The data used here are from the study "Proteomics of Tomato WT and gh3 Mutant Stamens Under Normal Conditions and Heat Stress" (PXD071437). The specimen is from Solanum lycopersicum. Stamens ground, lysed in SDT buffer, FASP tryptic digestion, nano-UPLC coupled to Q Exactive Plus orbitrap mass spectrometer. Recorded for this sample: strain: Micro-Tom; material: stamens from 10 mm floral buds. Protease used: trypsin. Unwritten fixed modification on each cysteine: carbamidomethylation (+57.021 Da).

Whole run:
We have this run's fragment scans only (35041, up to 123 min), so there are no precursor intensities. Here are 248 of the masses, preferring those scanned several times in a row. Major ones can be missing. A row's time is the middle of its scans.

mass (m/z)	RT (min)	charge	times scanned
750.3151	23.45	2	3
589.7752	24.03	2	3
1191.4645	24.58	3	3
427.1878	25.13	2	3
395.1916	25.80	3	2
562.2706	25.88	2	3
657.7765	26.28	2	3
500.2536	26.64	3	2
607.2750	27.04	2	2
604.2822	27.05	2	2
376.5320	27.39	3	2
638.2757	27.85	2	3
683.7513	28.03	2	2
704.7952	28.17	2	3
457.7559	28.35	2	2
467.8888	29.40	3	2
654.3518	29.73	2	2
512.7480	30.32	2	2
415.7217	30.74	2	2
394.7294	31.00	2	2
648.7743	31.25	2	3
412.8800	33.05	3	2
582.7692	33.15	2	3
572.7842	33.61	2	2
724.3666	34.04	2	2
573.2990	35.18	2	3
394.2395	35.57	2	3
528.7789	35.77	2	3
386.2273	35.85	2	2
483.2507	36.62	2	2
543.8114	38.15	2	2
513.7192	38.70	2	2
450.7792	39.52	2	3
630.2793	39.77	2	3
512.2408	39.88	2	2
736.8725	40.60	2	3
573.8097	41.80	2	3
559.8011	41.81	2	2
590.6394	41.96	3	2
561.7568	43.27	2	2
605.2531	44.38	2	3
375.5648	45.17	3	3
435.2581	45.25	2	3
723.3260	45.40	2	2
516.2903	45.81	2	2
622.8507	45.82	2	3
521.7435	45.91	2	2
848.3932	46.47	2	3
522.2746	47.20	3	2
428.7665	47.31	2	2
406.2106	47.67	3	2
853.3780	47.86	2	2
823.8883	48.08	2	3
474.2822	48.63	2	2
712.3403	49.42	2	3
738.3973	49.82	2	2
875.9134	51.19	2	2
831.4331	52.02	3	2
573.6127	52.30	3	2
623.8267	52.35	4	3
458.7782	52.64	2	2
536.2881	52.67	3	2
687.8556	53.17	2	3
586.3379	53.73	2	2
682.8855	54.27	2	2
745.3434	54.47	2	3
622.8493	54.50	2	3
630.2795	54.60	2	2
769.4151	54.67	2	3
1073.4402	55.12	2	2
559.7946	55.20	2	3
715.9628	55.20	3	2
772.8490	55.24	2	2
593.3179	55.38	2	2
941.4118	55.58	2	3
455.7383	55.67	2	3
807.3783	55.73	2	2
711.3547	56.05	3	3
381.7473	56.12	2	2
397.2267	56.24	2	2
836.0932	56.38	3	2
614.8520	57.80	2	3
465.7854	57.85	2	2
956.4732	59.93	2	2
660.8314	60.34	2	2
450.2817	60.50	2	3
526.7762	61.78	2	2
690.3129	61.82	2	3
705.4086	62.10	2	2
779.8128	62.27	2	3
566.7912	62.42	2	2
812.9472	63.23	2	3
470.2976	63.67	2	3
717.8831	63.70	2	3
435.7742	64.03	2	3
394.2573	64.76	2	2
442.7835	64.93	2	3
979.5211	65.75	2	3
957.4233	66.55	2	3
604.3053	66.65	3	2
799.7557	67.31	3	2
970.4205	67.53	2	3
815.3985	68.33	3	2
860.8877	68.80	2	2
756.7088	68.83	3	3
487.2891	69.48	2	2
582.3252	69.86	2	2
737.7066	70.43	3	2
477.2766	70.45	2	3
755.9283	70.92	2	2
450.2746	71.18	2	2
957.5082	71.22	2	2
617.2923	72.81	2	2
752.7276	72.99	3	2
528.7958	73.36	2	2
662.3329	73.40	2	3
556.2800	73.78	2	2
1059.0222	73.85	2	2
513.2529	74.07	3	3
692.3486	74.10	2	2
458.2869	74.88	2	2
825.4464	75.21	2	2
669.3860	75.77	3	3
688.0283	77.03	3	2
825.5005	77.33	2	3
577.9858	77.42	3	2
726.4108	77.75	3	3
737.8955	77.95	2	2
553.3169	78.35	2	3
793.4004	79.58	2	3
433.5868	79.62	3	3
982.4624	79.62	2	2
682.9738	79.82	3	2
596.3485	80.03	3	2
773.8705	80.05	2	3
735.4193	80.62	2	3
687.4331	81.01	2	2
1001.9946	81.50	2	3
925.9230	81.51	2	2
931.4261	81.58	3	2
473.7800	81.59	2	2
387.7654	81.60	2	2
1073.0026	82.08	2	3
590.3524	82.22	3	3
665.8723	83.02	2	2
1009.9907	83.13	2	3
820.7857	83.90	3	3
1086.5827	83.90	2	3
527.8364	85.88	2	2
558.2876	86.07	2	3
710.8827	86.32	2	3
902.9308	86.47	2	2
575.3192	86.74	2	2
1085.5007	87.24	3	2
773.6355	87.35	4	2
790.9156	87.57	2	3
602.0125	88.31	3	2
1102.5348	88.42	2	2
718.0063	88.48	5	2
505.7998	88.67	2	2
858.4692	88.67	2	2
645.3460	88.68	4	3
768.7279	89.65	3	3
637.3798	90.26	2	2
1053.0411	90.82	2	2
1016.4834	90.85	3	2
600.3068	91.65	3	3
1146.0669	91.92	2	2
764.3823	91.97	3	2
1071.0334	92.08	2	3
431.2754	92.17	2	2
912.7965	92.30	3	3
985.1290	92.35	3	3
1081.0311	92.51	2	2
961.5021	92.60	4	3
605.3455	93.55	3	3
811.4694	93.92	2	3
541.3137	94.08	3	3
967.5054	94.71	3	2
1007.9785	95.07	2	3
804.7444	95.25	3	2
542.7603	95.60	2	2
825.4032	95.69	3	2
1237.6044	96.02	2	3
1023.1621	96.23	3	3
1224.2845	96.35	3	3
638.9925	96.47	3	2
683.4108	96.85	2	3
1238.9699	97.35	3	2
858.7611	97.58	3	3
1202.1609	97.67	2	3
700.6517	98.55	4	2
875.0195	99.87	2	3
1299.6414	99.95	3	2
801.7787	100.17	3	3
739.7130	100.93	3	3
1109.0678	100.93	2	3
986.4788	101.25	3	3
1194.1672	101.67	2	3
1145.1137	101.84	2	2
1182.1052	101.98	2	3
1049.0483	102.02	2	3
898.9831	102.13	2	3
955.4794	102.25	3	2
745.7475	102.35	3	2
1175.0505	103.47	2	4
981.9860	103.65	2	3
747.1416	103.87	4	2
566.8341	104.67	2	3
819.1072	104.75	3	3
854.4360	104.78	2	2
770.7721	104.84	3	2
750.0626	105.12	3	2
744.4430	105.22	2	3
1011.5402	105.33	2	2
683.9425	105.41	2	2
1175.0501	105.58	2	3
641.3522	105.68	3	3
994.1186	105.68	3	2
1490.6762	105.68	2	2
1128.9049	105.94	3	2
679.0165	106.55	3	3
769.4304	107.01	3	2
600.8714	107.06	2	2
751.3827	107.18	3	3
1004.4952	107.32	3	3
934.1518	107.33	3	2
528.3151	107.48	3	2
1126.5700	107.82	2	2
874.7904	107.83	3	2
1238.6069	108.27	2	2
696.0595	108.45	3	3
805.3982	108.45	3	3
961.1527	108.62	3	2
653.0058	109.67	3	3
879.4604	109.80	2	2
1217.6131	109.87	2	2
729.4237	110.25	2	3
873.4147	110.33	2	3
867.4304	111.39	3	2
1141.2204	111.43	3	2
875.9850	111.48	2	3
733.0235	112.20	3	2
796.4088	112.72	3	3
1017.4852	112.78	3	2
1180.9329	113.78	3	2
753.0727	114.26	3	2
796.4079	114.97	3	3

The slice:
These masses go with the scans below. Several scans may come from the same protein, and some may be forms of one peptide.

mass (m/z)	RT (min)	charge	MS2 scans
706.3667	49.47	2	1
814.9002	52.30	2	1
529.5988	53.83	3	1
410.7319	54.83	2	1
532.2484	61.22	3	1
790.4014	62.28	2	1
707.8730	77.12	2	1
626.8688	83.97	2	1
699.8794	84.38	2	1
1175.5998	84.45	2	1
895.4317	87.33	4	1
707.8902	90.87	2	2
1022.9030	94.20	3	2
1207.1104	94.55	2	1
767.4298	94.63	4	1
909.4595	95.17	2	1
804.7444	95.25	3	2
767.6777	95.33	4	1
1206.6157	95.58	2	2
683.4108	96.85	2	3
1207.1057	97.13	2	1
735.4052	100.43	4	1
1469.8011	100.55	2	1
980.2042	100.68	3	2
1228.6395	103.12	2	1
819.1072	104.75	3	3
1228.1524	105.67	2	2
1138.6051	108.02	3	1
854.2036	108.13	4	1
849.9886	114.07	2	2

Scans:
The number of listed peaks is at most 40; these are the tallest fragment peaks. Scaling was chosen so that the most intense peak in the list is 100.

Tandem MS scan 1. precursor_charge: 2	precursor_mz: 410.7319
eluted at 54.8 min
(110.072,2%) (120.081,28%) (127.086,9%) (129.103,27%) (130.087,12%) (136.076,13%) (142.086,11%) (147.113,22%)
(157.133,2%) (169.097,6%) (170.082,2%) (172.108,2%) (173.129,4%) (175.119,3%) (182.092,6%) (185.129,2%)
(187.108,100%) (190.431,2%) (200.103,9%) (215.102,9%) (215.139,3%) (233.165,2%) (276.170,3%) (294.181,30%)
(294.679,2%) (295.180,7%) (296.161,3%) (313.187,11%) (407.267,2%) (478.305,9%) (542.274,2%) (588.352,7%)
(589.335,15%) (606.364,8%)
Assignments: 147.113 [y1+ +K] | 294.181 [y2+ +F] | 407.267 [y3+ +I] | 478.305 [y4+ +A] | 606.364 [y5+ +Q] | 215.102 [b2+ +DV] | 129.103 [y1-H2O+] | 130.087 [y1-NH3+] | 276.170 [y2-H2O+] | 589.335 [y5-NH3+] | 187.108 [a2+] | 157.133 [int(AI-CO)] | 172.108 [int(QA-CO)] | 185.129 [int(AI)] | 200.103 [int(QA)] | 313.187 [int(QAI)] | 120.081 [immonium F]
Top hit: DVQAIFK
Confidence: very strong, 99%

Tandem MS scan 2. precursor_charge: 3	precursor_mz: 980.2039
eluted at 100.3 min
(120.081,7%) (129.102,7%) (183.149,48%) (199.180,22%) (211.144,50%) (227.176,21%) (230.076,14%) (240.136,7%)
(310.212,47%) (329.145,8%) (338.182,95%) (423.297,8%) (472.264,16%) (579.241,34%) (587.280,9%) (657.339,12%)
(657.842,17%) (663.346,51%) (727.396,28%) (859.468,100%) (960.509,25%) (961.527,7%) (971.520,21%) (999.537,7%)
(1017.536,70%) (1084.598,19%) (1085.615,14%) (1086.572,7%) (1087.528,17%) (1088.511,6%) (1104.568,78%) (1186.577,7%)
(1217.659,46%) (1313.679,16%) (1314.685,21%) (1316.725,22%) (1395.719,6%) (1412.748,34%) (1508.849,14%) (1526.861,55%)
Assignments: 338.182 [y2+ +YR] | 663.346 [y5+ +PLD] | 859.468 [y7+ +PV] | 960.509 [y8+ +T] | 1017.536 [y9+ +G] | 1104.568 [y10+ +S] | 1217.659 [y11+ +L] | 1316.725 [y12+ +V] | 1526.861 [y14+ +PI] | 227.176 [b2+ +II] | 727.396 [b6+] | 971.520 [b8+ +PF] | 1084.598 [b9+ +I] | 1313.679 [b11+ +ND] | 657.339 [b11++] | 1412.748 [b12+ +V] | 961.527 [b17++] | 999.537 [y9-H2O+] | 1086.572 [y10-H2O+] | 1087.528 [y10-NH3+] | 1508.849 [y14-H2O+] | 1395.719 [b12-NH3+] | 199.180 [a2+] | 183.149 [int(PI-CO)] | 211.144 [int(PI)] | 230.076 [int(ND)] | 310.212 [int(VPI)] | 329.145 [int(NDV)] | 423.297 [int(PIVL)] | 587.280 [int(PFIND)] | 120.081 [immonium F] | 657.842 [b11++ isotope] | 1314.685 [b11+ isotope]
Top hit: IIEKENPFINDVPIVLSGTPVPLDYR
Confidence: very strong, 99%

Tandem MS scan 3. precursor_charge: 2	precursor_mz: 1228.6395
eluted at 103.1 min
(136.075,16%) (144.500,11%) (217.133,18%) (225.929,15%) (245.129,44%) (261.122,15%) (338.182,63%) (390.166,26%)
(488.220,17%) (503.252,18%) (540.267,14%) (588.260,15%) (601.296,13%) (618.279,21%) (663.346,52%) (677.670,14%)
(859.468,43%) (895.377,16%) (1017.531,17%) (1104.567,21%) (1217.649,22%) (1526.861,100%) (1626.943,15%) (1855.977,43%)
Relative to scan 2, the neutral mass is about 482.33 Da lighter. Recurring here: that scan's y2+, y5+, y7+, y9+, y10+, y11+ and y14+.
Assignments: 338.182 [y2+ +YR] | 663.346 [y5+ +PLD] | 859.468 [y7+ +PV] | 1017.531 [y9+ +GT] | 1104.567 [y10+ +S] | 1217.649 [y11+ +L] | 1526.861 [y14+ +PIV] | 1855.977 [y17+ +N(+0.98)DV] | 488.220 [b4+] | 601.296 [b5+ +I] | 217.133 [int(PF-CO)] | 245.129 [int(PF)] | 136.075 [immonium Y]
Top hit: ENPFIN(+0.98)DVPIVLSGTPVPLDYR
Confidence: strong, 90%

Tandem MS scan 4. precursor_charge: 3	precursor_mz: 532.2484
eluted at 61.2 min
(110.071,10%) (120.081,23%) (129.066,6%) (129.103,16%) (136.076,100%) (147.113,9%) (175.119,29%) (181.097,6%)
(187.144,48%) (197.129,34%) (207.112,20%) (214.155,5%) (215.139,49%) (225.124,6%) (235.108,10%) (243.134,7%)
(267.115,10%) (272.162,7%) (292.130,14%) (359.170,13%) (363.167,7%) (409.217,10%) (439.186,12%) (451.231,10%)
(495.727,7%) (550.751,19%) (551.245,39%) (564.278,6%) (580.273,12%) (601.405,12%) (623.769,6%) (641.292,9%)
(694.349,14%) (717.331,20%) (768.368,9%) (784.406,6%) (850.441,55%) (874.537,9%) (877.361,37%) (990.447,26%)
Assignments: 175.119 [y1+ +R] | 451.231 [y3+ +FE] | 580.273 [y4+ +E] | 717.331 [y5+ +H] | 359.170 [y5++] | 877.361 [y6+ +C] | 439.186 [y6++] | 990.447 [y7+ +I] | 495.727 [y7++] | 641.292 [y9++ +YQ] | 243.134 [b2+ +EL] | 550.751 [y8-H2O++] | 551.245 [y8-NH3++] | 225.124 [b2-H2O+] | 215.139 [a2+] | 207.112 [int(AY-CO)] | 235.108 [int(AY)] | 292.130 [int(YQ)] | 363.167 [int(AYQ)] | 110.071 [immonium H] | 120.081 [immonium F] | 136.076 [immonium Y]
Top hit: ELAYQICHEFER
Confidence: very strong, 99%
Likely co-fragmented peptide: TIGVAVDFSR/2 at m/z 532.79, with 272.162 [b3+] | 409.217 [y3+] | 694.349 [y6+] | 850.441 [y8+]

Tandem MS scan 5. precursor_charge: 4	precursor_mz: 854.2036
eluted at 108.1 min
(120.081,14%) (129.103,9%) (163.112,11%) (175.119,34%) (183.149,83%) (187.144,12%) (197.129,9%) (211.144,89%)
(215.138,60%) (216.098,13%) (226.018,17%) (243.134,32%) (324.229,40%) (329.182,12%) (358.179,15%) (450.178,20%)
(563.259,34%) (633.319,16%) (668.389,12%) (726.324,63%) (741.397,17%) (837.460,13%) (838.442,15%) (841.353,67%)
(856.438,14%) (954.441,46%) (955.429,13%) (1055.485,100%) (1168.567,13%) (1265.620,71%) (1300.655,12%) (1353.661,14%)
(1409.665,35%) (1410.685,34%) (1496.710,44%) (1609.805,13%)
Assignments: 175.119 [y1+ +R] | 450.178 [y3+ +CD] | 563.259 [y4+ +L] | 726.324 [y5+ +Y] | 841.353 [y6+ +D] | 954.441 [y7+ +L] | 1055.485 [y8+ +T] | 1168.567 [y9+ +I] | 1265.620 [y10+ +P] | 633.319 [y10++] | 1409.665 [y12+ +GS] | 1496.710 [y13+ +S] | 1609.805 [y14+ +L] | 243.134 [b2+ +EI] | 856.438 [b7+] | 741.397 [b13++] | 838.442 [b7-H2O+] | 837.460 [b15-H2O++] | 215.138 [a2+] | 183.149 [int(IP-CO)] | 211.144 [int(IP)] | 216.098 [int(TN)] | 324.229 [int(IPI)] | 329.182 [int(ITN)]
Top hit: EIIEKENPSITNIPILLSGSPITLDYLCDR
Confidence: very strong, 99%

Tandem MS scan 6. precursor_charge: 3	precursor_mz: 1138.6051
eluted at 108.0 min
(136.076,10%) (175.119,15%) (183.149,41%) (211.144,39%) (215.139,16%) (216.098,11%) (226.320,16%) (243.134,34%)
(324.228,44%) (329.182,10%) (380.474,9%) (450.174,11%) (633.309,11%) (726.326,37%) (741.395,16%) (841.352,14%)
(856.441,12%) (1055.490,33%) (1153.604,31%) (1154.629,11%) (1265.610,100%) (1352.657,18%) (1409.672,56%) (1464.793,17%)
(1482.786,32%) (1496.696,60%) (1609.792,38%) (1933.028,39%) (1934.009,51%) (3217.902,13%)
The same neutral mass as scan 5, at another charge and at about the same time. Recurring here: scan 5's y5+, y6+, y8+, y10+, y10++, y12+, y13+ and y14+.
Assignments: 175.119 [y1+ +R] | 450.174 [y3+ +CD] | 726.326 [y5+ +YL] | 841.352 [y6+ +D] | 1055.490 [y8+ +TL] | 1265.610 [y10+ +PI] | 633.309 [y10++] | 1352.657 [y11+ +S] | 1409.672 [y12+ +G] | 1496.696 [y13+ +S] | 1609.792 [y14+ +L] | 1933.028 [y17+ +PIL] | 243.134 [b2+ +EI] | 856.441 [b7+] | 1153.604 [b10+ +PSI] | 741.395 [b13++ +TNI] | 1482.786 [b27++] | 215.139 [a2+] | 183.149 [int(IP-CO)] | 211.144 [int(IP)] | 216.098 [int(TN)] | 324.228 [int(IPI)] | 329.182 [int(ITN)] | 136.076 [immonium Y]
Top hit: EIIEKENPSITNIPILLSGSPITLDYLCDR
Confidence: strong, 90%

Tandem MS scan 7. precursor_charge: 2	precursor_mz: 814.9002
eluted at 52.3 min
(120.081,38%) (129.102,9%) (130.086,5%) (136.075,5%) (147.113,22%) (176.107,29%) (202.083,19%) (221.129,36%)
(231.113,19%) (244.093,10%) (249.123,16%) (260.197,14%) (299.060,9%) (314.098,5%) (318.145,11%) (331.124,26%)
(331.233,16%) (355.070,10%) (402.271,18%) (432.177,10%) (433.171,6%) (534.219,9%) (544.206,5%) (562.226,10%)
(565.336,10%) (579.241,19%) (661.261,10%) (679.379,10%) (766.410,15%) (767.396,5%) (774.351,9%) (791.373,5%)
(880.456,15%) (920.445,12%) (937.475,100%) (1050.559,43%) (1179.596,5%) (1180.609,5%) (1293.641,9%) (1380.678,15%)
Assignments: 147.113 [y1+ +K] | 260.197 [y2+ +I] | 331.233 [y3+ +A] | 402.271 [y4+ +A] | 565.336 [y5+ +Y] | 679.379 [y6+ +N] | 766.410 [y7+ +S] | 880.456 [y8+ +N] | 937.475 [y9+ +G] | 1050.559 [y10+ +I] | 1179.596 [y11+ +E] | 1293.641 [y12+ +N] | 1380.678 [y13+ +S] | 249.123 [b2+ +FT] | 579.241 [b5+ +SNE] | 129.102 [y1-H2O+] | 130.086 [y1-NH3+] | 920.445 [y9-NH3+] | 231.113 [b2-H2O+] | 318.145 [b3-H2O+] | 433.171 [b4-NH3+] | 221.129 [a2+] | 202.083 [int(SN)] | 244.093 [int(NE)] | 331.124 [int(SNE)] | 120.081 [immonium F] | 136.075 [immonium Y] | 1180.609 [y11+ isotope]
Top hit: FTSNEIGNSNYAAIK
Confidence: very strong, 99%

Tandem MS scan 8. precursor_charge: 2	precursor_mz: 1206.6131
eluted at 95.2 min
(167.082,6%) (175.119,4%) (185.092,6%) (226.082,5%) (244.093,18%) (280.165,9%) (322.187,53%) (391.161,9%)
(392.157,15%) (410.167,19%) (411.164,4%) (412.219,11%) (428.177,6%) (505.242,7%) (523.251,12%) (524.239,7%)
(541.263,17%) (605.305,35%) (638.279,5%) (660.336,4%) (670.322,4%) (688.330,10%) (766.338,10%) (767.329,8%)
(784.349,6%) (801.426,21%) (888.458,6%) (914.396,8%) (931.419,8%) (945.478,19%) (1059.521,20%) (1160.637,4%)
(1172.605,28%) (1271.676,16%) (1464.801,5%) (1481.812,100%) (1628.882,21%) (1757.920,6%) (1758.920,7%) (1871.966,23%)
Assignments: 175.119 [y1+ +R] | 322.187 [y2+ +F] | 605.305 [y5+ +PAD] | 801.426 [y7+ +PV] | 888.458 [y8+ +S] | 945.478 [y9+ +G] | 1059.521 [y10+ +N] | 1172.605 [y11+ +L] | 1271.676 [y12+ +V] | 1481.812 [y14+ +PI] | 1628.882 [y15+ +F] | 1757.920 [y16+ +E] | 1871.966 [y17+ +N] | 244.093 [b2+ +EN] | 428.177 [b4+ +PS] | 541.263 [b5+ +I] | 784.349 [b7+ +NE] | 931.419 [b8+ +F] | 226.082 [b2-H2O+] | 410.167 [b4-H2O+] | 523.251 [b5-H2O+] | 524.239 [b5-NH3+] | 638.279 [b6-NH3+] | 766.338 [b7-H2O+] | 914.396 [b8-NH3+] | 167.082 [int(PS-H2O)] | 185.092 [int(PS)] | 391.161 [int(NEF)] | 412.219 [int(NPSI)] | 688.330 [int(PSINEF)] | 1758.920 [y16+ isotope]
Top hit: ENPSINEFPIVLNGSPVPADFR
Confidence: very strong, 99%

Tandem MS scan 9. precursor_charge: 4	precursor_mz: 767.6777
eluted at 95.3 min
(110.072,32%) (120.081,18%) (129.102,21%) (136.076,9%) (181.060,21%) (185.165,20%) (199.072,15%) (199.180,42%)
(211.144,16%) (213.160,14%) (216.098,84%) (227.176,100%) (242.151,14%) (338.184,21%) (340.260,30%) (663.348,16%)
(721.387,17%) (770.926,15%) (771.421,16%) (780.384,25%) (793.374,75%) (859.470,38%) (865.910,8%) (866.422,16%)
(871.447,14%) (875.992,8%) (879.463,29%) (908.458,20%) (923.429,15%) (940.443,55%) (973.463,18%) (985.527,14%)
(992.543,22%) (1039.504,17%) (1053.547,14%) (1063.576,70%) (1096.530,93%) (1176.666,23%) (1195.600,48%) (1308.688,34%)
Assignments: 338.184 [y2+ +YR] | 663.348 [y5+ +PLD] | 859.470 [y7+ +PV] | 721.387 [b12++] | 770.926 [b13++ +V] | 875.992 [b15++ +PI] | 120.081 [immonium F] | 136.076 [immonium Y] | 771.421 [b13++ isotope]
Top hit: KIIEKENPFINDVPIVLSGTPVPLDYR via the M+1 peak
Confidence: weak, 60%

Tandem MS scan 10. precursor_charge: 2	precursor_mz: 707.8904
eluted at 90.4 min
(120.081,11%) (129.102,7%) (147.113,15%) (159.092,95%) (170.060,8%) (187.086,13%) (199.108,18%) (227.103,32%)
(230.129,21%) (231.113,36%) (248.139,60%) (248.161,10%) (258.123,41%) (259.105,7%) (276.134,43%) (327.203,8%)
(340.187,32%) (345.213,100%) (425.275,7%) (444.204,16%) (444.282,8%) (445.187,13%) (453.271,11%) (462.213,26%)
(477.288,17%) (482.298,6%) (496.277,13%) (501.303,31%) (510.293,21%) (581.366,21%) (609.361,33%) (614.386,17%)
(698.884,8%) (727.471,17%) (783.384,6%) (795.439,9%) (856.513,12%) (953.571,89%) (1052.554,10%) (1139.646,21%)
Assignments: 147.113 [y1+ +K] | 248.161 [y2+ +T] | 345.213 [y3+ +P] | 444.282 [y4+ +V] | 501.303 [y5+ +G] | 614.386 [y6+ +I] | 727.471 [y7+ +L] | 856.513 [y8+ +E] | 953.571 [y9+ +P] | 477.288 [y9++] | 1139.646 [y10+ +W] | 276.134 [b2+ +QF] | 462.213 [b3+ +W] | 129.102 [y1-H2O+] | 327.203 [y3-H2O+] | 258.123 [b2-H2O+] | 259.105 [b2-NH3+] | 444.204 [b3-H2O+] | 445.187 [b3-NH3+] | 783.384 [b6-H2O+] | 1052.554 [b9-H2O+] | 248.139 [a2+] | 698.884 [precursor-H2O++] | 199.108 [int(PT)] | 227.103 [int(PE)] | 340.187 [int(PEL)] | 453.271 [int(PELI)] | 510.293 [int(PELIG)] | 609.361 [int(PELIGV)] | 120.081 [immonium F] | 159.092 [immonium W]
Top hit: QFWPELIGVPTK
Confidence: very strong, 99%

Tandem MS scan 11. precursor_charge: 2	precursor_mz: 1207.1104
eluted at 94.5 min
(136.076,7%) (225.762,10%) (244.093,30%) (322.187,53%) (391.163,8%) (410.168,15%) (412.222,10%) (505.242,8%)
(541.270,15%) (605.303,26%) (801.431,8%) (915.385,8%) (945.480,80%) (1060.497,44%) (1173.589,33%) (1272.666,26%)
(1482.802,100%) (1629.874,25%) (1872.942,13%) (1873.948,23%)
Against scan 8, the neutral mass is about 0.99 Da heavier. The peaks in common include that scan's b2+, b5+, y2+, y5+, y7+ and y9+. Shifted by that mass: scan 8's y10+ to 1060.497, y11+ to 1173.589, y12+ to 1272.666, y14+ to 1482.802, y15+ to 1629.874.
Assignments: 322.187 [y2+ +FR] | 605.303 [y5+ +PAD] | 801.431 [y7+ +PV] | 945.480 [y9+ +GS] | 1060.497 [y10+ +N(+0.98)] | 1173.589 [y11+ +L] | 1272.666 [y12+ +V] | 1482.802 [y14+ +PI] | 1629.874 [y15+ +F] | 1872.942 [y17+ +NE] | 244.093 [b2+ +EN] | 541.270 [b5+ +PSI] | 410.168 [b4-H2O+] | 391.163 [int(NEF)] | 412.222 [int(NPSI)] | 1873.948 [y17+ isotope]
Top hit: ENPSINEFPIVLN(+0.98)GSPVPADFR
Confidence: very strong, 99%

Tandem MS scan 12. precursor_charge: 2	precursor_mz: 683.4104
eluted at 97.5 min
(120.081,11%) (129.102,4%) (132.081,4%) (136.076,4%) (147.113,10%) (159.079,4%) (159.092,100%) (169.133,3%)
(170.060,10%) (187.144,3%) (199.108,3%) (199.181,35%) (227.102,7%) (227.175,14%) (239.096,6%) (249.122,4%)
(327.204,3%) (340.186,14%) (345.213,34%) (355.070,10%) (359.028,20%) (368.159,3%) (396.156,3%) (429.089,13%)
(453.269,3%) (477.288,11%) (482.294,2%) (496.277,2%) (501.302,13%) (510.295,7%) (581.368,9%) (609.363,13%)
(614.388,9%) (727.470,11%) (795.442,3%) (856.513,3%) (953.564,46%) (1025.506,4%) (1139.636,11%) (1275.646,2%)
Assignments: 147.113 [y1+ +K] | 345.213 [y3+ +PT] | 501.302 [y5+ +GV] | 614.388 [y6+ +I] | 727.470 [y7+ +L] | 856.513 [y8+ +E] | 953.564 [y9+ +P] | 477.288 [y9++] | 1139.636 [y10+ +W] | 227.175 [b2+ +LI] | 129.102 [y1-H2O+] | 327.204 [y3-H2O+] | 199.181 [a2+] | 199.108 [int(PT)] | 227.102 [int(PE)] | 340.186 [int(PEL)] | 453.269 [int(PELI)] | 510.295 [int(PELIG)] | 609.363 [int(PELIGV)] | 159.092 [immonium W]
Top hit: LIWPELIGVPTK
Confidence: very strong, 99%

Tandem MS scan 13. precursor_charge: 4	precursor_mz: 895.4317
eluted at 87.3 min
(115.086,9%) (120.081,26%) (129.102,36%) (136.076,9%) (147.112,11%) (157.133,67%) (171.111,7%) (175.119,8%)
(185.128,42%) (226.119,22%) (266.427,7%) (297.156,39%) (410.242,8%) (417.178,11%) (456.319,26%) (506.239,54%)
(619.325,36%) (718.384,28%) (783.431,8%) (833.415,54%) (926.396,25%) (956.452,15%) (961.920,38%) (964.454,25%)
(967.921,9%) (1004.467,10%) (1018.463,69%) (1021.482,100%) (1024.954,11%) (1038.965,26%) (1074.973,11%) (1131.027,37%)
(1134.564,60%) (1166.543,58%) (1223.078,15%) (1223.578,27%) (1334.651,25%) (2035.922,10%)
Assignments: 147.112 [y1+ +K] | 506.239 [y4+ +CQA] | 619.325 [y5+ +I] | 718.384 [y6+ +V] | 833.415 [y7+ +D] | 964.454 [y8+ +M] | 1021.482 [y9+ +G] | 1134.564 [y10+ +L] | 185.128 [b2+ +AI] | 956.452 [b9+] | 961.920 [b17++] | 2035.922 [b18+ +I] | 1018.463 [b18++] | 1131.027 [b20++ +PQ] | 1166.543 [b21++ +A] | 1223.078 [b22++ +I] | 129.102 [y1-H2O+] | 1004.467 [y9-NH3+] | 157.133 [a2+] | 171.111 [int(LG)] | 226.119 [int(PQ)] | 297.156 [int(PQA)] | 410.242 [int(IPQA)] | 417.178 [int(LGMD)] | 120.081 [immonium F] | 1223.578 [b22++ isotope]
Top hit: AIVDSGFEHPSEVQHECIPQAILGMDVICQAK
Confidence: strong, 90%

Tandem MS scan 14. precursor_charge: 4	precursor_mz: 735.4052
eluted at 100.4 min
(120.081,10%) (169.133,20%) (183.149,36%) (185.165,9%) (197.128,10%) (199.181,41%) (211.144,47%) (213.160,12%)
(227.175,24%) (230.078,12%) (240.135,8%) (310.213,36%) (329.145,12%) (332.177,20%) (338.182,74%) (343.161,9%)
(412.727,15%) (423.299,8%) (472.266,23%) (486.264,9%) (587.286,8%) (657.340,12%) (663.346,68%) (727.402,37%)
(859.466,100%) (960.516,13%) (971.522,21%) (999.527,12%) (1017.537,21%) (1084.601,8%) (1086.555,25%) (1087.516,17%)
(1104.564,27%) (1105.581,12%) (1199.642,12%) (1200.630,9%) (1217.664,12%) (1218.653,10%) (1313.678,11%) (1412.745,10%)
The same neutral mass as scan 2, at another charge and at about the same time. Shared peaks include scan 2's b12+, y2+, y5+, y7+, y8+, y9+, y10+ and y11+.
Assignments: 338.182 [y2+ +YR] | 663.346 [y5+ +PLD] | 332.177 [y5++] | 859.466 [y7+ +PV] | 960.516 [y8+ +T] | 1017.537 [y9+ +G] | 1104.564 [y10+ +S] | 1217.664 [y11+ +L] | 227.175 [b2+ +II] | 727.402 [b6+] | 412.727 [b7++ +P] | 971.522 [b8+ +F] | 486.264 [b8++] | 1084.601 [b9+ +I] | 1313.678 [b11+ +ND] | 657.340 [b11++] | 1412.745 [b12+ +V] | 999.527 [y9-H2O+] | 1086.555 [y10-H2O+] | 1199.642 [y11-H2O+] | 1200.630 [y11-NH3+] | 199.181 [a2+] | 169.133 [int(VP-CO)] | 183.149 [int(PI-CO)] | 185.165 [int(IV-CO)] | 197.128 [int(VP)] | 211.144 [int(PI)] | 213.160 [int(IV)] | 230.078 [int(ND)] | 310.213 [int(VPI)] | 329.145 [int(NDV)] | 343.161 [int(IND)] | 423.299 [int(PIVL)] | 587.286 [int(PFIND)] | 120.081 [immonium F]
Top hit: IIEKENPFINDVPIVLSGTPVPLDYR
Confidence: very strong, 99%

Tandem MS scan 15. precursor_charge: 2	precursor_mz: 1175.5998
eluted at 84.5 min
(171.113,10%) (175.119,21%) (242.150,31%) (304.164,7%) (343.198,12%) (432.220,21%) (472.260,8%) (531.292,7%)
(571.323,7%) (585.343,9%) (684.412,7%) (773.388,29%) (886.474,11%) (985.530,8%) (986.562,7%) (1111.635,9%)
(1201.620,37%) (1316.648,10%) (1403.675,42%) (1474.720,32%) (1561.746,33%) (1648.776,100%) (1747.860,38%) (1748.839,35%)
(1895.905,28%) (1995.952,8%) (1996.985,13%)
Assignments: 175.119 [y1+ +R] | 304.164 [y2+ +E] | 432.220 [y3+ +Q] | 531.292 [y4+ +V] | 773.388 [y6+ +NQ] | 886.474 [y7+ +L] | 985.530 [y8+ +V] | 1201.620 [y10+ +SE] | 1316.648 [y11+ +D] | 1403.675 [y12+ +S] | 1474.720 [y13+ +A] | 1561.746 [y14+ +S] | 1648.776 [y15+ +S] | 1747.860 [y16+ +V] | 1995.952 [y18+ +TF] | 171.113 [b2+ +GL] | 242.150 [b3+ +A] | 585.343 [b6-H2O+] | 684.412 [b7-H2O+]
Top hit: GLAITFVSSASDSEVLNQVQER
Confidence: very strong, 99%

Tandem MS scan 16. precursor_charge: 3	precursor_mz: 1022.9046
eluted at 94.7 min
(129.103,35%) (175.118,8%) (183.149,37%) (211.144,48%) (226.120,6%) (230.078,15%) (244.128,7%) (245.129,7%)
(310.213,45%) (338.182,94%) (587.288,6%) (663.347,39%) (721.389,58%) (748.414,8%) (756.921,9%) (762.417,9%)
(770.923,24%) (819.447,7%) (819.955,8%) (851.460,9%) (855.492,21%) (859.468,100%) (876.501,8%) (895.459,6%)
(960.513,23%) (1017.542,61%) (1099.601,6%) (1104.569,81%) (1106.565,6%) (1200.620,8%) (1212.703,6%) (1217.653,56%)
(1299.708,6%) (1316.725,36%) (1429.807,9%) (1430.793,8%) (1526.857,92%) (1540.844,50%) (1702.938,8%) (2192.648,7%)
Relative to scan 14, this peptide measures about 128.10 Da heavier. Recurring here: that scan's y2+, y5+, y7+, y8+, y9+, y10+ and y11+. Moved by the same mass, divided by the ion's charge: that scan's b6+ to 855.492 (b7+ here), b8+ to 1099.601 (b9+ here), b9+ to 1212.703 (b10+ here), b11++ to 721.389 (b12++ here), b12+ to 1540.844 (b13+ here).
Assignments: 175.118 [y1+ +R] | 338.182 [y2+ +Y] | 663.347 [y5+ +PLD] | 762.417 [y6+ +V] | 859.468 [y7+ +P] | 960.513 [y8+ +T] | 1017.542 [y9+ +G] | 1104.569 [y10+ +S] | 1217.653 [y11+ +L] | 1316.725 [y12+ +V] | 1429.807 [y13+ +I] | 1526.857 [y14+ +P] | 855.492 [b7+] | 1099.601 [b9+ +PF] | 1212.703 [b10+ +I] | 721.389 [b12++ +ND] | 1540.844 [b13+ +V] | 770.923 [b13++] | 819.447 [b14++ +P] | 1200.620 [y11-NH3+] | 1299.708 [y12-NH3+] | 183.149 [int(PI-CO)] | 211.144 [int(PI)] | 230.078 [int(ND)] | 245.129 [int(PF)] | 310.213 [int(VPI)] | 819.955 [b14++ isotope]
Top hit: KIIEKENPFINDVPIVLSGTPVPLDYR
Confidence: very strong, 99%

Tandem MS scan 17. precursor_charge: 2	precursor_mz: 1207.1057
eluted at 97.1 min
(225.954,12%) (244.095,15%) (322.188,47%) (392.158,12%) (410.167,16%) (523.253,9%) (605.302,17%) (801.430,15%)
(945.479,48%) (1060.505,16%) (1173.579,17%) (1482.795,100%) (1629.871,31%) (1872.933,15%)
Same precursor as scan 11, but 3 min later. Shared peaks include that scan's y5+, y7+, y9+, y10+, y11+, y14+, y15+ and y17+.
Assignments: 322.188 [y2+ +FR] | 605.302 [y5+ +PAD] | 801.430 [y7+ +PV] | 945.479 [y9+ +GS] | 1060.505 [y10+ +N(+0.98)] | 1173.579 [y11+ +L] | 1482.795 [y14+ +PIV] | 1629.871 [y15+ +F] | 1872.933 [y17+ +NE] | 244.095 [b2+ +EN] | 410.167 [b4-H2O+] | 523.253 [b5-H2O+]
Top hit: ENPSINEFPIVLN(+0.98)GSPVPADFR
Confidence: strong, 90%

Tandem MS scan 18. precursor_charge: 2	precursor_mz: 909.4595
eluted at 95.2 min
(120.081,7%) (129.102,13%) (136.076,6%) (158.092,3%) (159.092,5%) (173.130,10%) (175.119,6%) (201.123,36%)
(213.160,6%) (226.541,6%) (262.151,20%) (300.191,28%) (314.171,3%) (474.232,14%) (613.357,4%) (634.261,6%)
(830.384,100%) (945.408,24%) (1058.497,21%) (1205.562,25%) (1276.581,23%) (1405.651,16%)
Assignments: 175.119 [y1+ +R] | 262.151 [y2+ +S] | 474.232 [y4+ +PD] | 634.261 [y5+ +C] | 830.384 [y7+ +PV] | 945.408 [y8+ +D] | 1058.497 [y9+ +L] | 1205.562 [y10+ +F] | 1405.651 [y12+ +EA] | 201.123 [b2+ +SI] | 300.191 [b3+ +V] | 613.357 [b6+ +IEA] | 158.092 [y1-NH3+] | 173.130 [a2+] | 213.160 [int(IV)] | 314.171 [int(IEA)] | 120.081 [immonium F]
Top hit: SIVIEAFLDPVCPDSR
Confidence: very strong, 99%

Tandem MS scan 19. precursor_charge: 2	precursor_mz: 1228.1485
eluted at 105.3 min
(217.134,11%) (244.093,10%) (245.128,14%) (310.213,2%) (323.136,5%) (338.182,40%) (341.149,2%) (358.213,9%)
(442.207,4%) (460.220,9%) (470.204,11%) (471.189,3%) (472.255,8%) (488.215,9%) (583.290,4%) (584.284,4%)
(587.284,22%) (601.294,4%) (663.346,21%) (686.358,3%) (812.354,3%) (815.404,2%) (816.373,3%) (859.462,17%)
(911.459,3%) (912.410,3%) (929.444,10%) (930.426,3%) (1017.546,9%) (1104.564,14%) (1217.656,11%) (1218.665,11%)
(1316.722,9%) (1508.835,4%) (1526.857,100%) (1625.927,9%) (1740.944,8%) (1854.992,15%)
Against scan 3, the neutral mass is about 0.98 Da lighter. Shared peaks include that scan's b5+, y2+, y5+, y7+, y9+, y10+, y11+ and y14+. Moved by the same mass: that scan's y17+ to 1854.992.
Assignments: 338.182 [y2+ +YR] | 663.346 [y5+ +PLD] | 859.462 [y7+ +PV] | 1017.546 [y9+ +GT] | 1104.564 [y10+ +S] | 1217.656 [y11+ +L] | 1316.722 [y12+ +V] | 1526.857 [y14+ +PI] | 1625.927 [y15+ +V] | 1740.944 [y16+ +D] | 1854.992 [y17+ +N] | 244.093 [b2+ +EN] | 341.149 [b3+ +P] | 488.215 [b4+ +F] | 601.294 [b5+ +I] | 929.444 [b8+ +NDV] | 1508.835 [y14-H2O+] | 323.136 [b3-H2O+] | 470.204 [b4-H2O+] | 471.189 [b4-NH3+] | 583.290 [b5-H2O+] | 812.354 [b7-H2O+] | 912.410 [b8-NH3+] | 460.220 [a4+] | 217.134 [int(PF-CO)] | 245.128 [int(PF)] | 310.213 [int(VPI)] | 358.213 [int(PFI)] | 472.255 [int(NPFI)] | 587.284 [int(PFIND)] | 1218.665 [y11+ isotope]
Top hit: ENPFINDVPIVLSGTPVPLDYR
Confidence: very strong, 99%

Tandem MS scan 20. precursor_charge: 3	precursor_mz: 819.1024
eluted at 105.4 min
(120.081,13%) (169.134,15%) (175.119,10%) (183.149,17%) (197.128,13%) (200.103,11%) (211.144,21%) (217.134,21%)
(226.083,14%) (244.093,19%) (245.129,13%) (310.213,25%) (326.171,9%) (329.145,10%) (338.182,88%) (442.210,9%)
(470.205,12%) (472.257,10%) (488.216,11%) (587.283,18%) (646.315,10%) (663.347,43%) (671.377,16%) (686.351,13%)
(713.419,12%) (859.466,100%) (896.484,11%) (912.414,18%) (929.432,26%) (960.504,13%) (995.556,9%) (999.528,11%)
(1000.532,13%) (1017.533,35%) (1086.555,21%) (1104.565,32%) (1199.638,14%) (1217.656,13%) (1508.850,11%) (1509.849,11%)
Same neutral mass as scan 19, at another charge and at about the same time. The peaks in common include that scan's b4+, b8+, y2+, y5+, y7+, y9+, y10+ and y11+.
Assignments: 175.119 [y1+ +R] | 338.182 [y2+ +Y] | 663.347 [y5+ +PLD] | 859.466 [y7+ +PV] | 960.504 [y8+ +T] | 1017.533 [y9+ +G] | 1104.565 [y10+ +S] | 1217.656 [y11+ +L] | 244.093 [b2+ +EN] | 488.216 [b4+ +PF] | 929.432 [b8+] | 646.315 [y5-NH3+] | 472.257 [y8-NH3++] | 999.528 [y9-H2O+] | 1086.555 [y10-H2O+] | 1199.638 [y11-H2O+] | 1508.850 [y14-H2O+] | 1509.849 [y14-NH3+] | 226.083 [b2-H2O+] | 470.205 [b4-H2O+] | 912.414 [b8-NH3+] | 169.134 [int(VP-CO)] | 183.149 [int(PI-CO)] | 197.128 [int(VP)] | 211.144 [int(PI)] | 217.134 [int(PF-CO)] | 245.129 [int(PF)] | 310.213 [int(VPI)] | 326.171 [int(PLD)] | 329.145 [int(NDV)] | 587.283 [int(PFIND)] | 686.351 [int(PFINDV)] | 120.081 [immonium F] | 1000.532 [y9-H2O+ isotope]
Top hit: ENPFINDVPIVLSGTPVPLDYR
Confidence: very strong, 99%

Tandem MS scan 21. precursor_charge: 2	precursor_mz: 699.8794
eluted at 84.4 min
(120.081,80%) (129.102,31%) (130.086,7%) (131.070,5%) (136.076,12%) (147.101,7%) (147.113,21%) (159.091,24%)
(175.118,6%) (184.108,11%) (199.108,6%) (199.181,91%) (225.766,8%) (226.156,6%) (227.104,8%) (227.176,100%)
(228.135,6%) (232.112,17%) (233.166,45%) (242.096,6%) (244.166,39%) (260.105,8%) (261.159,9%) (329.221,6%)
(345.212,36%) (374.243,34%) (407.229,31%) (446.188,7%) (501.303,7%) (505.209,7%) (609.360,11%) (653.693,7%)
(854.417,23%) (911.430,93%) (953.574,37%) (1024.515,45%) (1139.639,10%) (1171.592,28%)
Assignments: 147.113 [y1+ +K] | 345.212 [y3+ +PT] | 501.303 [y5+ +GV] | 953.574 [y9+] | 1139.639 [y10+ +W] | 260.105 [b2+ +QM] | 446.188 [b3+ +W] | 129.102 [y1-H2O+] | 130.086 [y1-NH3+] | 242.096 [b2-H2O+] | 232.112 [a2+] | 159.091 [immonium W]
Top hit: QMWPELIGVPTK
Confidence: moderate, 80%

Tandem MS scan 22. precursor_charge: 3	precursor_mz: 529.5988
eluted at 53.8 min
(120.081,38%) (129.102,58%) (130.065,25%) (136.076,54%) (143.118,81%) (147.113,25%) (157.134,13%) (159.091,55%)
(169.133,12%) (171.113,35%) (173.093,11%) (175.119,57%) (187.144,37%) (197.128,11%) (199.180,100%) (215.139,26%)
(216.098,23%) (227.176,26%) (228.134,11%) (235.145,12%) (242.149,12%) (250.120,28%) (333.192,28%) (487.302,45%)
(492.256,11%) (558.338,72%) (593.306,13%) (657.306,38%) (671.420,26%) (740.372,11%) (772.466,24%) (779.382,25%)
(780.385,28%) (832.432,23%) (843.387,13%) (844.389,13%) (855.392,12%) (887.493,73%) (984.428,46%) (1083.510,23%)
Assignments: 175.119 [y1+ +R] | 740.372 [y6+] | 855.392 [y7+ +D] | 984.428 [y8+ +E] | 1083.510 [y9+ +V] | 227.176 [b2+ +II] | 593.306 [y5-H2O+] | 199.180 [a2+] | 136.076 [immonium Y]
Top hit: IINYVEDEEHGLR
Confidence: very strong, 99%

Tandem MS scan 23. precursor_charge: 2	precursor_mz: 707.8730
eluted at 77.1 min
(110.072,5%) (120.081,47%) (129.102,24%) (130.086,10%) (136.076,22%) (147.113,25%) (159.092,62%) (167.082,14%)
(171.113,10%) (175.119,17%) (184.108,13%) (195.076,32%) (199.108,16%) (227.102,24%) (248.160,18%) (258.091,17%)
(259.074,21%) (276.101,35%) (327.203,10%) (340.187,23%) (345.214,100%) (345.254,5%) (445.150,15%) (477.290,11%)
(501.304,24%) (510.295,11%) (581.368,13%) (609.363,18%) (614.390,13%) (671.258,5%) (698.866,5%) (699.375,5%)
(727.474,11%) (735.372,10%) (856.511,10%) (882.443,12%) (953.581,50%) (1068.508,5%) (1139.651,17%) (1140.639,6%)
Assignments: 147.113 [y1+ +K] | 248.160 [y2+ +T] | 345.214 [y3+ +P] | 501.304 [y5+ +GV] | 614.390 [y6+ +I] | 727.474 [y7+ +L] | 856.511 [y8+ +E] | 953.581 [y9+ +P] | 477.290 [y9++] | 1139.651 [y10+ +W] | 276.101 [b2+ +QM(+15.99)] | 129.102 [y1-H2O+] | 130.086 [y1-NH3+] | 327.203 [y3-H2O+] | 258.091 [b2-H2O+] | 259.074 [b2-NH3+] | 445.150 [b3-NH3+] | 671.258 [b5-NH3+] | 698.866 [precursor-H2O++] | 171.113 [int(IG)] | 199.108 [int(PT)] | 227.102 [int(PE)] | 340.187 [int(PEL)] | 510.295 [int(PELIG)] | 609.363 [int(PELIGV)] | 159.092 [immonium W]
Top hit: QM(+15.99)WPELIGVPTK
Confidence: very strong, 99%

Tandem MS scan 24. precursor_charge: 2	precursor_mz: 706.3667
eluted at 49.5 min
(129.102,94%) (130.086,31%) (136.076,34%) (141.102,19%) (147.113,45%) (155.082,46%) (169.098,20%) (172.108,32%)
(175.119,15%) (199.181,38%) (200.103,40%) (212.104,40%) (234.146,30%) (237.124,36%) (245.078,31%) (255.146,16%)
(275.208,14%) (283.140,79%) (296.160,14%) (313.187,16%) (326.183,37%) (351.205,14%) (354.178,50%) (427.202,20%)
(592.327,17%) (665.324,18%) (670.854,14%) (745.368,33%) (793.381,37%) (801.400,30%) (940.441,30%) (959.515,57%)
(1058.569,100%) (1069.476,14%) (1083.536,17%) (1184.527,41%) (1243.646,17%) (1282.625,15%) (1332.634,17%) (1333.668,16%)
Assignments: 147.113 [y1+ +K] | 234.146 [y2+ +S] | 1058.569 [y10+] | 1243.646 [y13+ +GGA] | 670.854 [y14++ +P] | 169.098 [b2+ +AP] | 283.140 [b4+ +GG] | 354.178 [b5+ +A] | 129.102 [y1-H2O+] | 130.086 [y1-NH3+] | 141.102 [a2+] | 255.146 [a4+] | 326.183 [a5+] | 212.104 [int(PGG)]
Top hit: APGGAPANVAVCISK
Confidence: moderate, 80%

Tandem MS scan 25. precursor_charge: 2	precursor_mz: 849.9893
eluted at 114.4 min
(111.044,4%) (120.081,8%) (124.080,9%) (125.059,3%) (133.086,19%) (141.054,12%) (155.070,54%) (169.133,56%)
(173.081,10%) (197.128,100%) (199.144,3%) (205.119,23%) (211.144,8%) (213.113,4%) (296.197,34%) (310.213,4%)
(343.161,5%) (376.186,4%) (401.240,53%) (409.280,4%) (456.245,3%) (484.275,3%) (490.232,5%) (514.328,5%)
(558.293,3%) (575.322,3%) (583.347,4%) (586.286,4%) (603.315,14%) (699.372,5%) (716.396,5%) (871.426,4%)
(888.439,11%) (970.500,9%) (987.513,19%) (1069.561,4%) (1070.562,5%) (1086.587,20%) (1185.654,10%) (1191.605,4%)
Assignments: 205.119 [y2+ +VS] | 401.240 [y4+ +PV] | 514.328 [y5+ +I] | 376.186 [b3+ +LFD] | 490.232 [b4+ +N] | 603.315 [b5+ +I] | 716.396 [b6+ +L] | 888.439 [b8+ +GD] | 987.513 [b9+ +V] | 1086.587 [b10+ +V] | 1185.654 [b11+ +V] | 586.286 [b5-NH3+] | 699.372 [b6-NH3+] | 871.426 [b8-NH3+] | 970.500 [b9-NH3+] | 1069.561 [b10-NH3+] | 575.322 [a5+] | 296.197 [int(PVV)] | 310.213 [int(VIP)] | 343.161 [int(DNI)] | 409.280 [int(VVIP)] | 456.245 [int(DNIL)] | 120.081 [immonium F] | 1070.562 [b10-NH3+ isotope]
Top hit: LFDNILGDVVVIPVVS
Confidence: very strong, 99%

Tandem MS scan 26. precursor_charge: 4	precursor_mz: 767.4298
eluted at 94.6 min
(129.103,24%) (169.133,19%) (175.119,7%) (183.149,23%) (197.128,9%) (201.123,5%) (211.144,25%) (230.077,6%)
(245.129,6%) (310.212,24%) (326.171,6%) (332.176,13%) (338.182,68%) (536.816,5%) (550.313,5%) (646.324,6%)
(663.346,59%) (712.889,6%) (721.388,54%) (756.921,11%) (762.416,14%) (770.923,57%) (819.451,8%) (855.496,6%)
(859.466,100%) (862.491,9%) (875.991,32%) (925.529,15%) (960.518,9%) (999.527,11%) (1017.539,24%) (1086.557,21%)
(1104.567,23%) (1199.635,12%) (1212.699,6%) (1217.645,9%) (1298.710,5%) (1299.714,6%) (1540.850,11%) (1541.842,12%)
The same neutral mass as scan 16, in a different charge state and at about the same time. Recurring here: scan 16's y2+, y5+, y6+, y7+, y8+, y9+, y10+ and y11+.
Assignments: 175.119 [y1+ +R] | 338.182 [y2+ +Y] | 663.346 [y5+ +PLD] | 332.176 [y5++] | 762.416 [y6+ +V] | 859.466 [y7+ +P] | 960.518 [y8+ +T] | 1017.539 [y9+ +G] | 1104.567 [y10+ +S] | 1217.645 [y11+ +L] | 855.496 [b7+] | 550.313 [b9++ +PF] | 1212.699 [b10+ +I] | 721.388 [b12++ +ND] | 1540.850 [b13+ +V] | 770.923 [b13++] | 819.451 [b14++ +P] | 875.991 [b15++ +I] | 925.529 [b16++ +V] | 646.324 [y5-NH3+] | 999.527 [y9-H2O+] | 1086.557 [y10-H2O+] | 1199.635 [y11-H2O+] | 1298.710 [y12-H2O+] | 169.133 [b3-H2O++] | 183.149 [int(PI-CO)] | 197.128 [int(VP)] | 201.123 [int(LS)] | 211.144 [int(PI)] | 230.077 [int(ND)] | 245.129 [int(PF)] | 310.212 [int(VPI)] | 326.171 [int(PLD)] | 1299.714 [y12-H2O+ isotope] | 1541.842 [b13+ isotope]
Top hit: KIIEKENPFINDVPIVLSGTPVPLDYR
Confidence: very strong, 99%

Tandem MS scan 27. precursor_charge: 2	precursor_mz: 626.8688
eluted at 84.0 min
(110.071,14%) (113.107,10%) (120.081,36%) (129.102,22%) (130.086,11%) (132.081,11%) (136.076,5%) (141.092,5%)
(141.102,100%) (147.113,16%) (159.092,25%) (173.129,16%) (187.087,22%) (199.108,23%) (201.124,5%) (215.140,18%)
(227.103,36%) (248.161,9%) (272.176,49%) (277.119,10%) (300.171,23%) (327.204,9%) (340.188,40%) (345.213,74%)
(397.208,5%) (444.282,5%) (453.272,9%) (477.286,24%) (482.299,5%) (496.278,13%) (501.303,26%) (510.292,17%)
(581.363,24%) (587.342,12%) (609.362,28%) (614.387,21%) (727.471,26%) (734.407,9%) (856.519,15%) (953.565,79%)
Compared with scan 12, the neutral mass is about 113.08 Da lighter. Shared peaks include scan 12's y1+, y3+, y5+, y6+, y7+, y8+, y9+ and y9++.
Assignments: 147.113 [y1+ +K] | 248.161 [y2+ +T] | 345.213 [y3+ +P] | 444.282 [y4+ +V] | 501.303 [y5+ +G] | 614.387 [y6+ +I] | 727.471 [y7+ +L] | 856.519 [y8+ +E] | 953.565 [y9+ +P] | 477.286 [y9++] | 300.171 [b2+ +IW] | 129.102 [y1-H2O+] | 130.086 [y1-NH3+] | 327.204 [y3-H2O+] | 272.176 [a2+] | 199.108 [int(PT)] | 227.103 [int(PE)] | 340.188 [int(PEL)] | 453.272 [int(PELI)] | 510.292 [int(PELIG)] | 609.362 [int(PELIGV)] | 159.092 [immonium W]
Top hit: IWPELIGVPTK
Confidence: very strong, 99%

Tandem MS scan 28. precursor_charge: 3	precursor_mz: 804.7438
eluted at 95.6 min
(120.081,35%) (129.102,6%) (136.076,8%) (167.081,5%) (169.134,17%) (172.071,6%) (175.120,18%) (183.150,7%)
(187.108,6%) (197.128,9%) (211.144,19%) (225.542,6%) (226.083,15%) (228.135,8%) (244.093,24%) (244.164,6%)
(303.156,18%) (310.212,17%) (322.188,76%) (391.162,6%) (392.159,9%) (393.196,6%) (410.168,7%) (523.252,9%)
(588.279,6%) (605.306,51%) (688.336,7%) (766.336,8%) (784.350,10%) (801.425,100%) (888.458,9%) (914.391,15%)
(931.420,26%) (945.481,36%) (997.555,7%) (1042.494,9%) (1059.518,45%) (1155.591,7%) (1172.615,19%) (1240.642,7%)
Same neutral mass as scan 8, at another charge and at about the same time. The peaks in common include scan 8's y1+, y2+, y5+, y7+, y8+, y9+, y10+ and y11+.
Assignments: 175.120 [y1+ +R] | 322.188 [y2+ +F] | 605.306 [y5+ +PAD] | 303.156 [y5++] | 801.425 [y7+ +PV] | 888.458 [y8+ +S] | 945.481 [y9+ +G] | 1059.518 [y10+ +N] | 1172.615 [y11+ +L] | 244.093 [b2+ +EN] | 784.350 [b7+] | 931.420 [b8+ +F] | 588.279 [y5-NH3+] | 1042.494 [y10-NH3+] | 1155.591 [y11-NH3+] | 226.083 [b2-H2O+] | 410.168 [b4-H2O+] | 523.252 [b5-H2O+] | 766.336 [b7-H2O+] | 914.391 [b8-NH3+] | 169.134 [int(PV-CO)] | 172.071 [int(NG)] | 183.150 [int(PI-CO)] | 197.128 [int(PV)] | 211.144 [int(PI)] | 228.135 [int(IN)] | 310.212 [int(PIV)] | 391.162 [int(NEF)] | 688.336 [int(PSINEF)] | 120.081 [immonium F]
Top hit: ENPSINEFPIVLNGSPVPADFR
Confidence: very strong, 99%

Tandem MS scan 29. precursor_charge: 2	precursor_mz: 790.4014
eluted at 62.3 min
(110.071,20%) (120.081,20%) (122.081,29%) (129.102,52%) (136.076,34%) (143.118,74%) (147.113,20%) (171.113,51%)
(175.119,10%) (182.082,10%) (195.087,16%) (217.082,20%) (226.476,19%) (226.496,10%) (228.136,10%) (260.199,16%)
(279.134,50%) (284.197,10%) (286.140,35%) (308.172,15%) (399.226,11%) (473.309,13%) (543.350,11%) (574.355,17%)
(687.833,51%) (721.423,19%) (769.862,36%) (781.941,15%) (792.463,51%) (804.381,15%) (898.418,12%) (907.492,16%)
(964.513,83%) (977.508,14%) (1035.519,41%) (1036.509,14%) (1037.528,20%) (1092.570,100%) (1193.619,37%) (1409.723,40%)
Assignments: 147.113 [y1+ +K] | 260.199 [y2+ +L] | 473.309 [y5+ +GGV] | 574.355 [y6+ +T] | 721.423 [y7+ +F] | 792.463 [y8+ +A] | 907.492 [y9+ +D] | 964.513 [y10+ +G] | 1092.570 [y12+ +GA] | 1193.619 [y13+ +T] | 171.113 [b2+ +AV] | 286.140 [b3+ +D] | 129.102 [y1-H2O+] | 143.118 [a2+] | 217.082 [int(DT)] | 120.081 [immonium F]
Top hit: AVDTTGAGDAFTGGVLK
Confidence: very strong, 99%

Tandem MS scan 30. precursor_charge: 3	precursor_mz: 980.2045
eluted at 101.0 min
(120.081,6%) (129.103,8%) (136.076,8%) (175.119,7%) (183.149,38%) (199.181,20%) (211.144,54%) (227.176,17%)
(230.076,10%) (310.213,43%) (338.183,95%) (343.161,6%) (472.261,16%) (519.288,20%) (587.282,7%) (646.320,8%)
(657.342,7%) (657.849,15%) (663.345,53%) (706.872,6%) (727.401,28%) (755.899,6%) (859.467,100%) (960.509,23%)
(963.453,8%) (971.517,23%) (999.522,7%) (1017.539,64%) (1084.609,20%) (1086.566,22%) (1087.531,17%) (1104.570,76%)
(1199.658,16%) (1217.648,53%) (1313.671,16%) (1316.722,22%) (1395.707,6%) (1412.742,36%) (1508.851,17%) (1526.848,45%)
The same neutral mass as scan 14, at another charge. Shared peaks include that scan's b12+, y2+, y5+, y7+, y8+, y9+, y10+ and y11+.
Assignments: 175.119 [y1+ +R] | 338.183 [y2+ +Y] | 663.345 [y5+ +PLD] | 859.467 [y7+ +PV] | 960.509 [y8+ +T] | 1017.539 [y9+ +G] | 1104.570 [y10+ +S] | 1217.648 [y11+ +L] | 1316.722 [y12+ +V] | 1526.848 [y14+ +PI] | 227.176 [b2+ +II] | 727.401 [b6+] | 971.517 [b8+ +PF] | 1084.609 [b9+ +I] | 1313.671 [b11+ +ND] | 657.342 [b11++] | 1412.742 [b12+ +V] | 706.872 [b12++] | 646.320 [y5-NH3+] | 999.522 [y9-H2O+] | 1086.566 [y10-H2O+] | 1087.531 [y10-NH3+] | 1199.658 [y11-H2O+] | 1508.851 [y14-H2O+] | 1395.707 [b12-NH3+] | 199.181 [a2+] | 183.149 [int(PI-CO)] | 211.144 [int(PI)] | 230.076 [int(ND)] | 310.213 [int(VPI)] | 343.161 [int(IND)] | 587.282 [int(PFIND)] | 120.081 [immonium F] | 136.076 [immonium Y]
Top hit: IIEKENPFINDVPIVLSGTPVPLDYR
Confidence: very strong, 99%

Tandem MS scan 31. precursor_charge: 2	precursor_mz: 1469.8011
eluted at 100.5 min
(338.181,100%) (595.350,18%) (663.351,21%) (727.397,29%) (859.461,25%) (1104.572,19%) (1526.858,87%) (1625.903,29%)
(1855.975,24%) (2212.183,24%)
The same neutral mass as scan 2, in a different charge state and at about the same time. Shared peaks include that scan's b6+, y2+, y5+, y7+, y10+ and y14+.
Assignments: 338.181 [y2+ +YR] | 663.351 [y5+ +PLD] | 859.461 [y7+ +PV] | 1104.572 [y10+ +SGT] | 1526.858 [y14+] | 1625.903 [y15+ +V] | 2212.183 [y20+] | 727.397 [b6+] | 595.350 [b5-H2O+]
Top hit: IIEKENPFINDVPIVLSGTPVPLDYR
Confidence: strong, 90%

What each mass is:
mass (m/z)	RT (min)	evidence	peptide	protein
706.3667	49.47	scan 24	APGGAPANVAVCISK (uncertain)	Frk1, if the peptide is right
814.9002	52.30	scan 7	FTSNEIGNSNYAAIK	DSBA-like thioredoxin domain-containing protein (A0A3Q7GXS6)
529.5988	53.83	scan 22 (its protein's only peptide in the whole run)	IINYVEDEEHGLR	MORN repeat-containing protein (A0A3Q7IZD7) (rests on one peptide)
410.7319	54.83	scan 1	DVQAIFK	RNA helicase (A0A3Q7GZ89)
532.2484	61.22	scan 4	ELAYQICHEFER	RNA helicase (A0A3Q7GZ89)
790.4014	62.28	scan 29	AVDTTGAGDAFTGGVLK	Frk1
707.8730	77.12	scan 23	QM(+15.99)WPELIGVPTK	Uncharacterized protein (A0A3Q7I748)
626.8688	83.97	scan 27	IWPELIGVPTK	Uncharacterized protein (A0A3Q7I748)
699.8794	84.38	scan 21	QMWPELIGVPTK (uncertain)	Uncharacterized protein (A0A3Q7I748), if the peptide is right
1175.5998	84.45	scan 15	GLAITFVSSASDSEVLNQVQER	RNA helicase (A0A3Q7GZ89)
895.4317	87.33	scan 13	AIVDSGFEHPSEVQHECIPQAILGMDVICQAK	RNA helicase (A0A3Q7GZ89)
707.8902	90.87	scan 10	QFWPELIGVPTK	Uncharacterized protein (A0A3Q7I748)
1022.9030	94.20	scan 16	KIIEKENPFINDVPIVLSGTPVPLDYR	Uncharacterized protein (A0A3Q7I748)
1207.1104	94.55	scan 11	ENPSINEFPIVLN(+0.98)GSPVPADFR	Uncharacterized protein (A0A3Q7I748)
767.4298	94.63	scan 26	KIIEKENPFINDVPIVLSGTPVPLDYR	Uncharacterized protein (A0A3Q7I748)
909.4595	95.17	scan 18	SIVIEAFLDPVCPDSR	DSBA-like thioredoxin domain-containing protein (A0A3Q7GXS6)
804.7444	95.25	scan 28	ENPSINEFPIVLNGSPVPADFR	Uncharacterized protein (A0A3Q7I748)
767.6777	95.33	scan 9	KIIEKENPFINDVPIVLSGTPVPLDYR via the M+1 peak (uncertain)	Uncharacterized protein (A0A3Q7I748), if the peptide is right
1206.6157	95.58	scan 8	ENPSINEFPIVLNGSPVPADFR	Uncharacterized protein (A0A3Q7I748)
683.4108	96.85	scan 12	LIWPELIGVPTK	Uncharacterized protein (A0A3Q7I748)
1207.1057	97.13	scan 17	ENPSINEFPIVLN(+0.98)GSPVPADFR	Uncharacterized protein (A0A3Q7I748)
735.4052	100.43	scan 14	IIEKENPFINDVPIVLSGTPVPLDYR	Uncharacterized protein (A0A3Q7I748)
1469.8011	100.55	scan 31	IIEKENPFINDVPIVLSGTPVPLDYR	Uncharacterized protein (A0A3Q7I748)
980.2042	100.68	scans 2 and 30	IIEKENPFINDVPIVLSGTPVPLDYR	Uncharacterized protein (A0A3Q7I748)
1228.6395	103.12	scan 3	ENPFIN(+0.98)DVPIVLSGTPVPLDYR	Uncharacterized protein (A0A3Q7I748)
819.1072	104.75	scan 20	ENPFINDVPIVLSGTPVPLDYR	Uncharacterized protein (A0A3Q7I748)
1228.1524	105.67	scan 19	ENPFINDVPIVLSGTPVPLDYR	Uncharacterized protein (A0A3Q7I748)
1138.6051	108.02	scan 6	EIIEKENPSITNIPILLSGSPITLDYLCDR	Uncharacterized protein (A0A3Q7I748)
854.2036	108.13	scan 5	EIIEKENPSITNIPILLSGSPITLDYLCDR	Uncharacterized protein (A0A3Q7I748)
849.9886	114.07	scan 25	LFDNILGDVVVIPVVS	Uncharacterized protein (A0A3Q7I748)

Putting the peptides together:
- Scans 1, 4, 13 and 15: 4 peptides of RNA helicase (A0A3Q7GZ89). These scans cover residues 43-74, 108-119, 194-200 and 369-390 of its 410 residues.
- Scans 2, 3, 5, 6, 8, 10, 11, 12, 14, 16, 17, 19, 20, 23, 25, 26, 27, 28, 30 and 31: 10 peptides of Uncharacterized protein (A0A3Q7I748). These scans cover residues 49-60, 64-93, 127-138, 147-168, 182-193, 197-223 and 229-244 of its 244 residues. Scans 9 and 21 may belong here too.
- Scans 7 and 18: 2 peptides of DSBA-like thioredoxin domain-containing protein (A0A3Q7GXS6). These scans cover residues 39-54 and 138-152 of its 224 residues.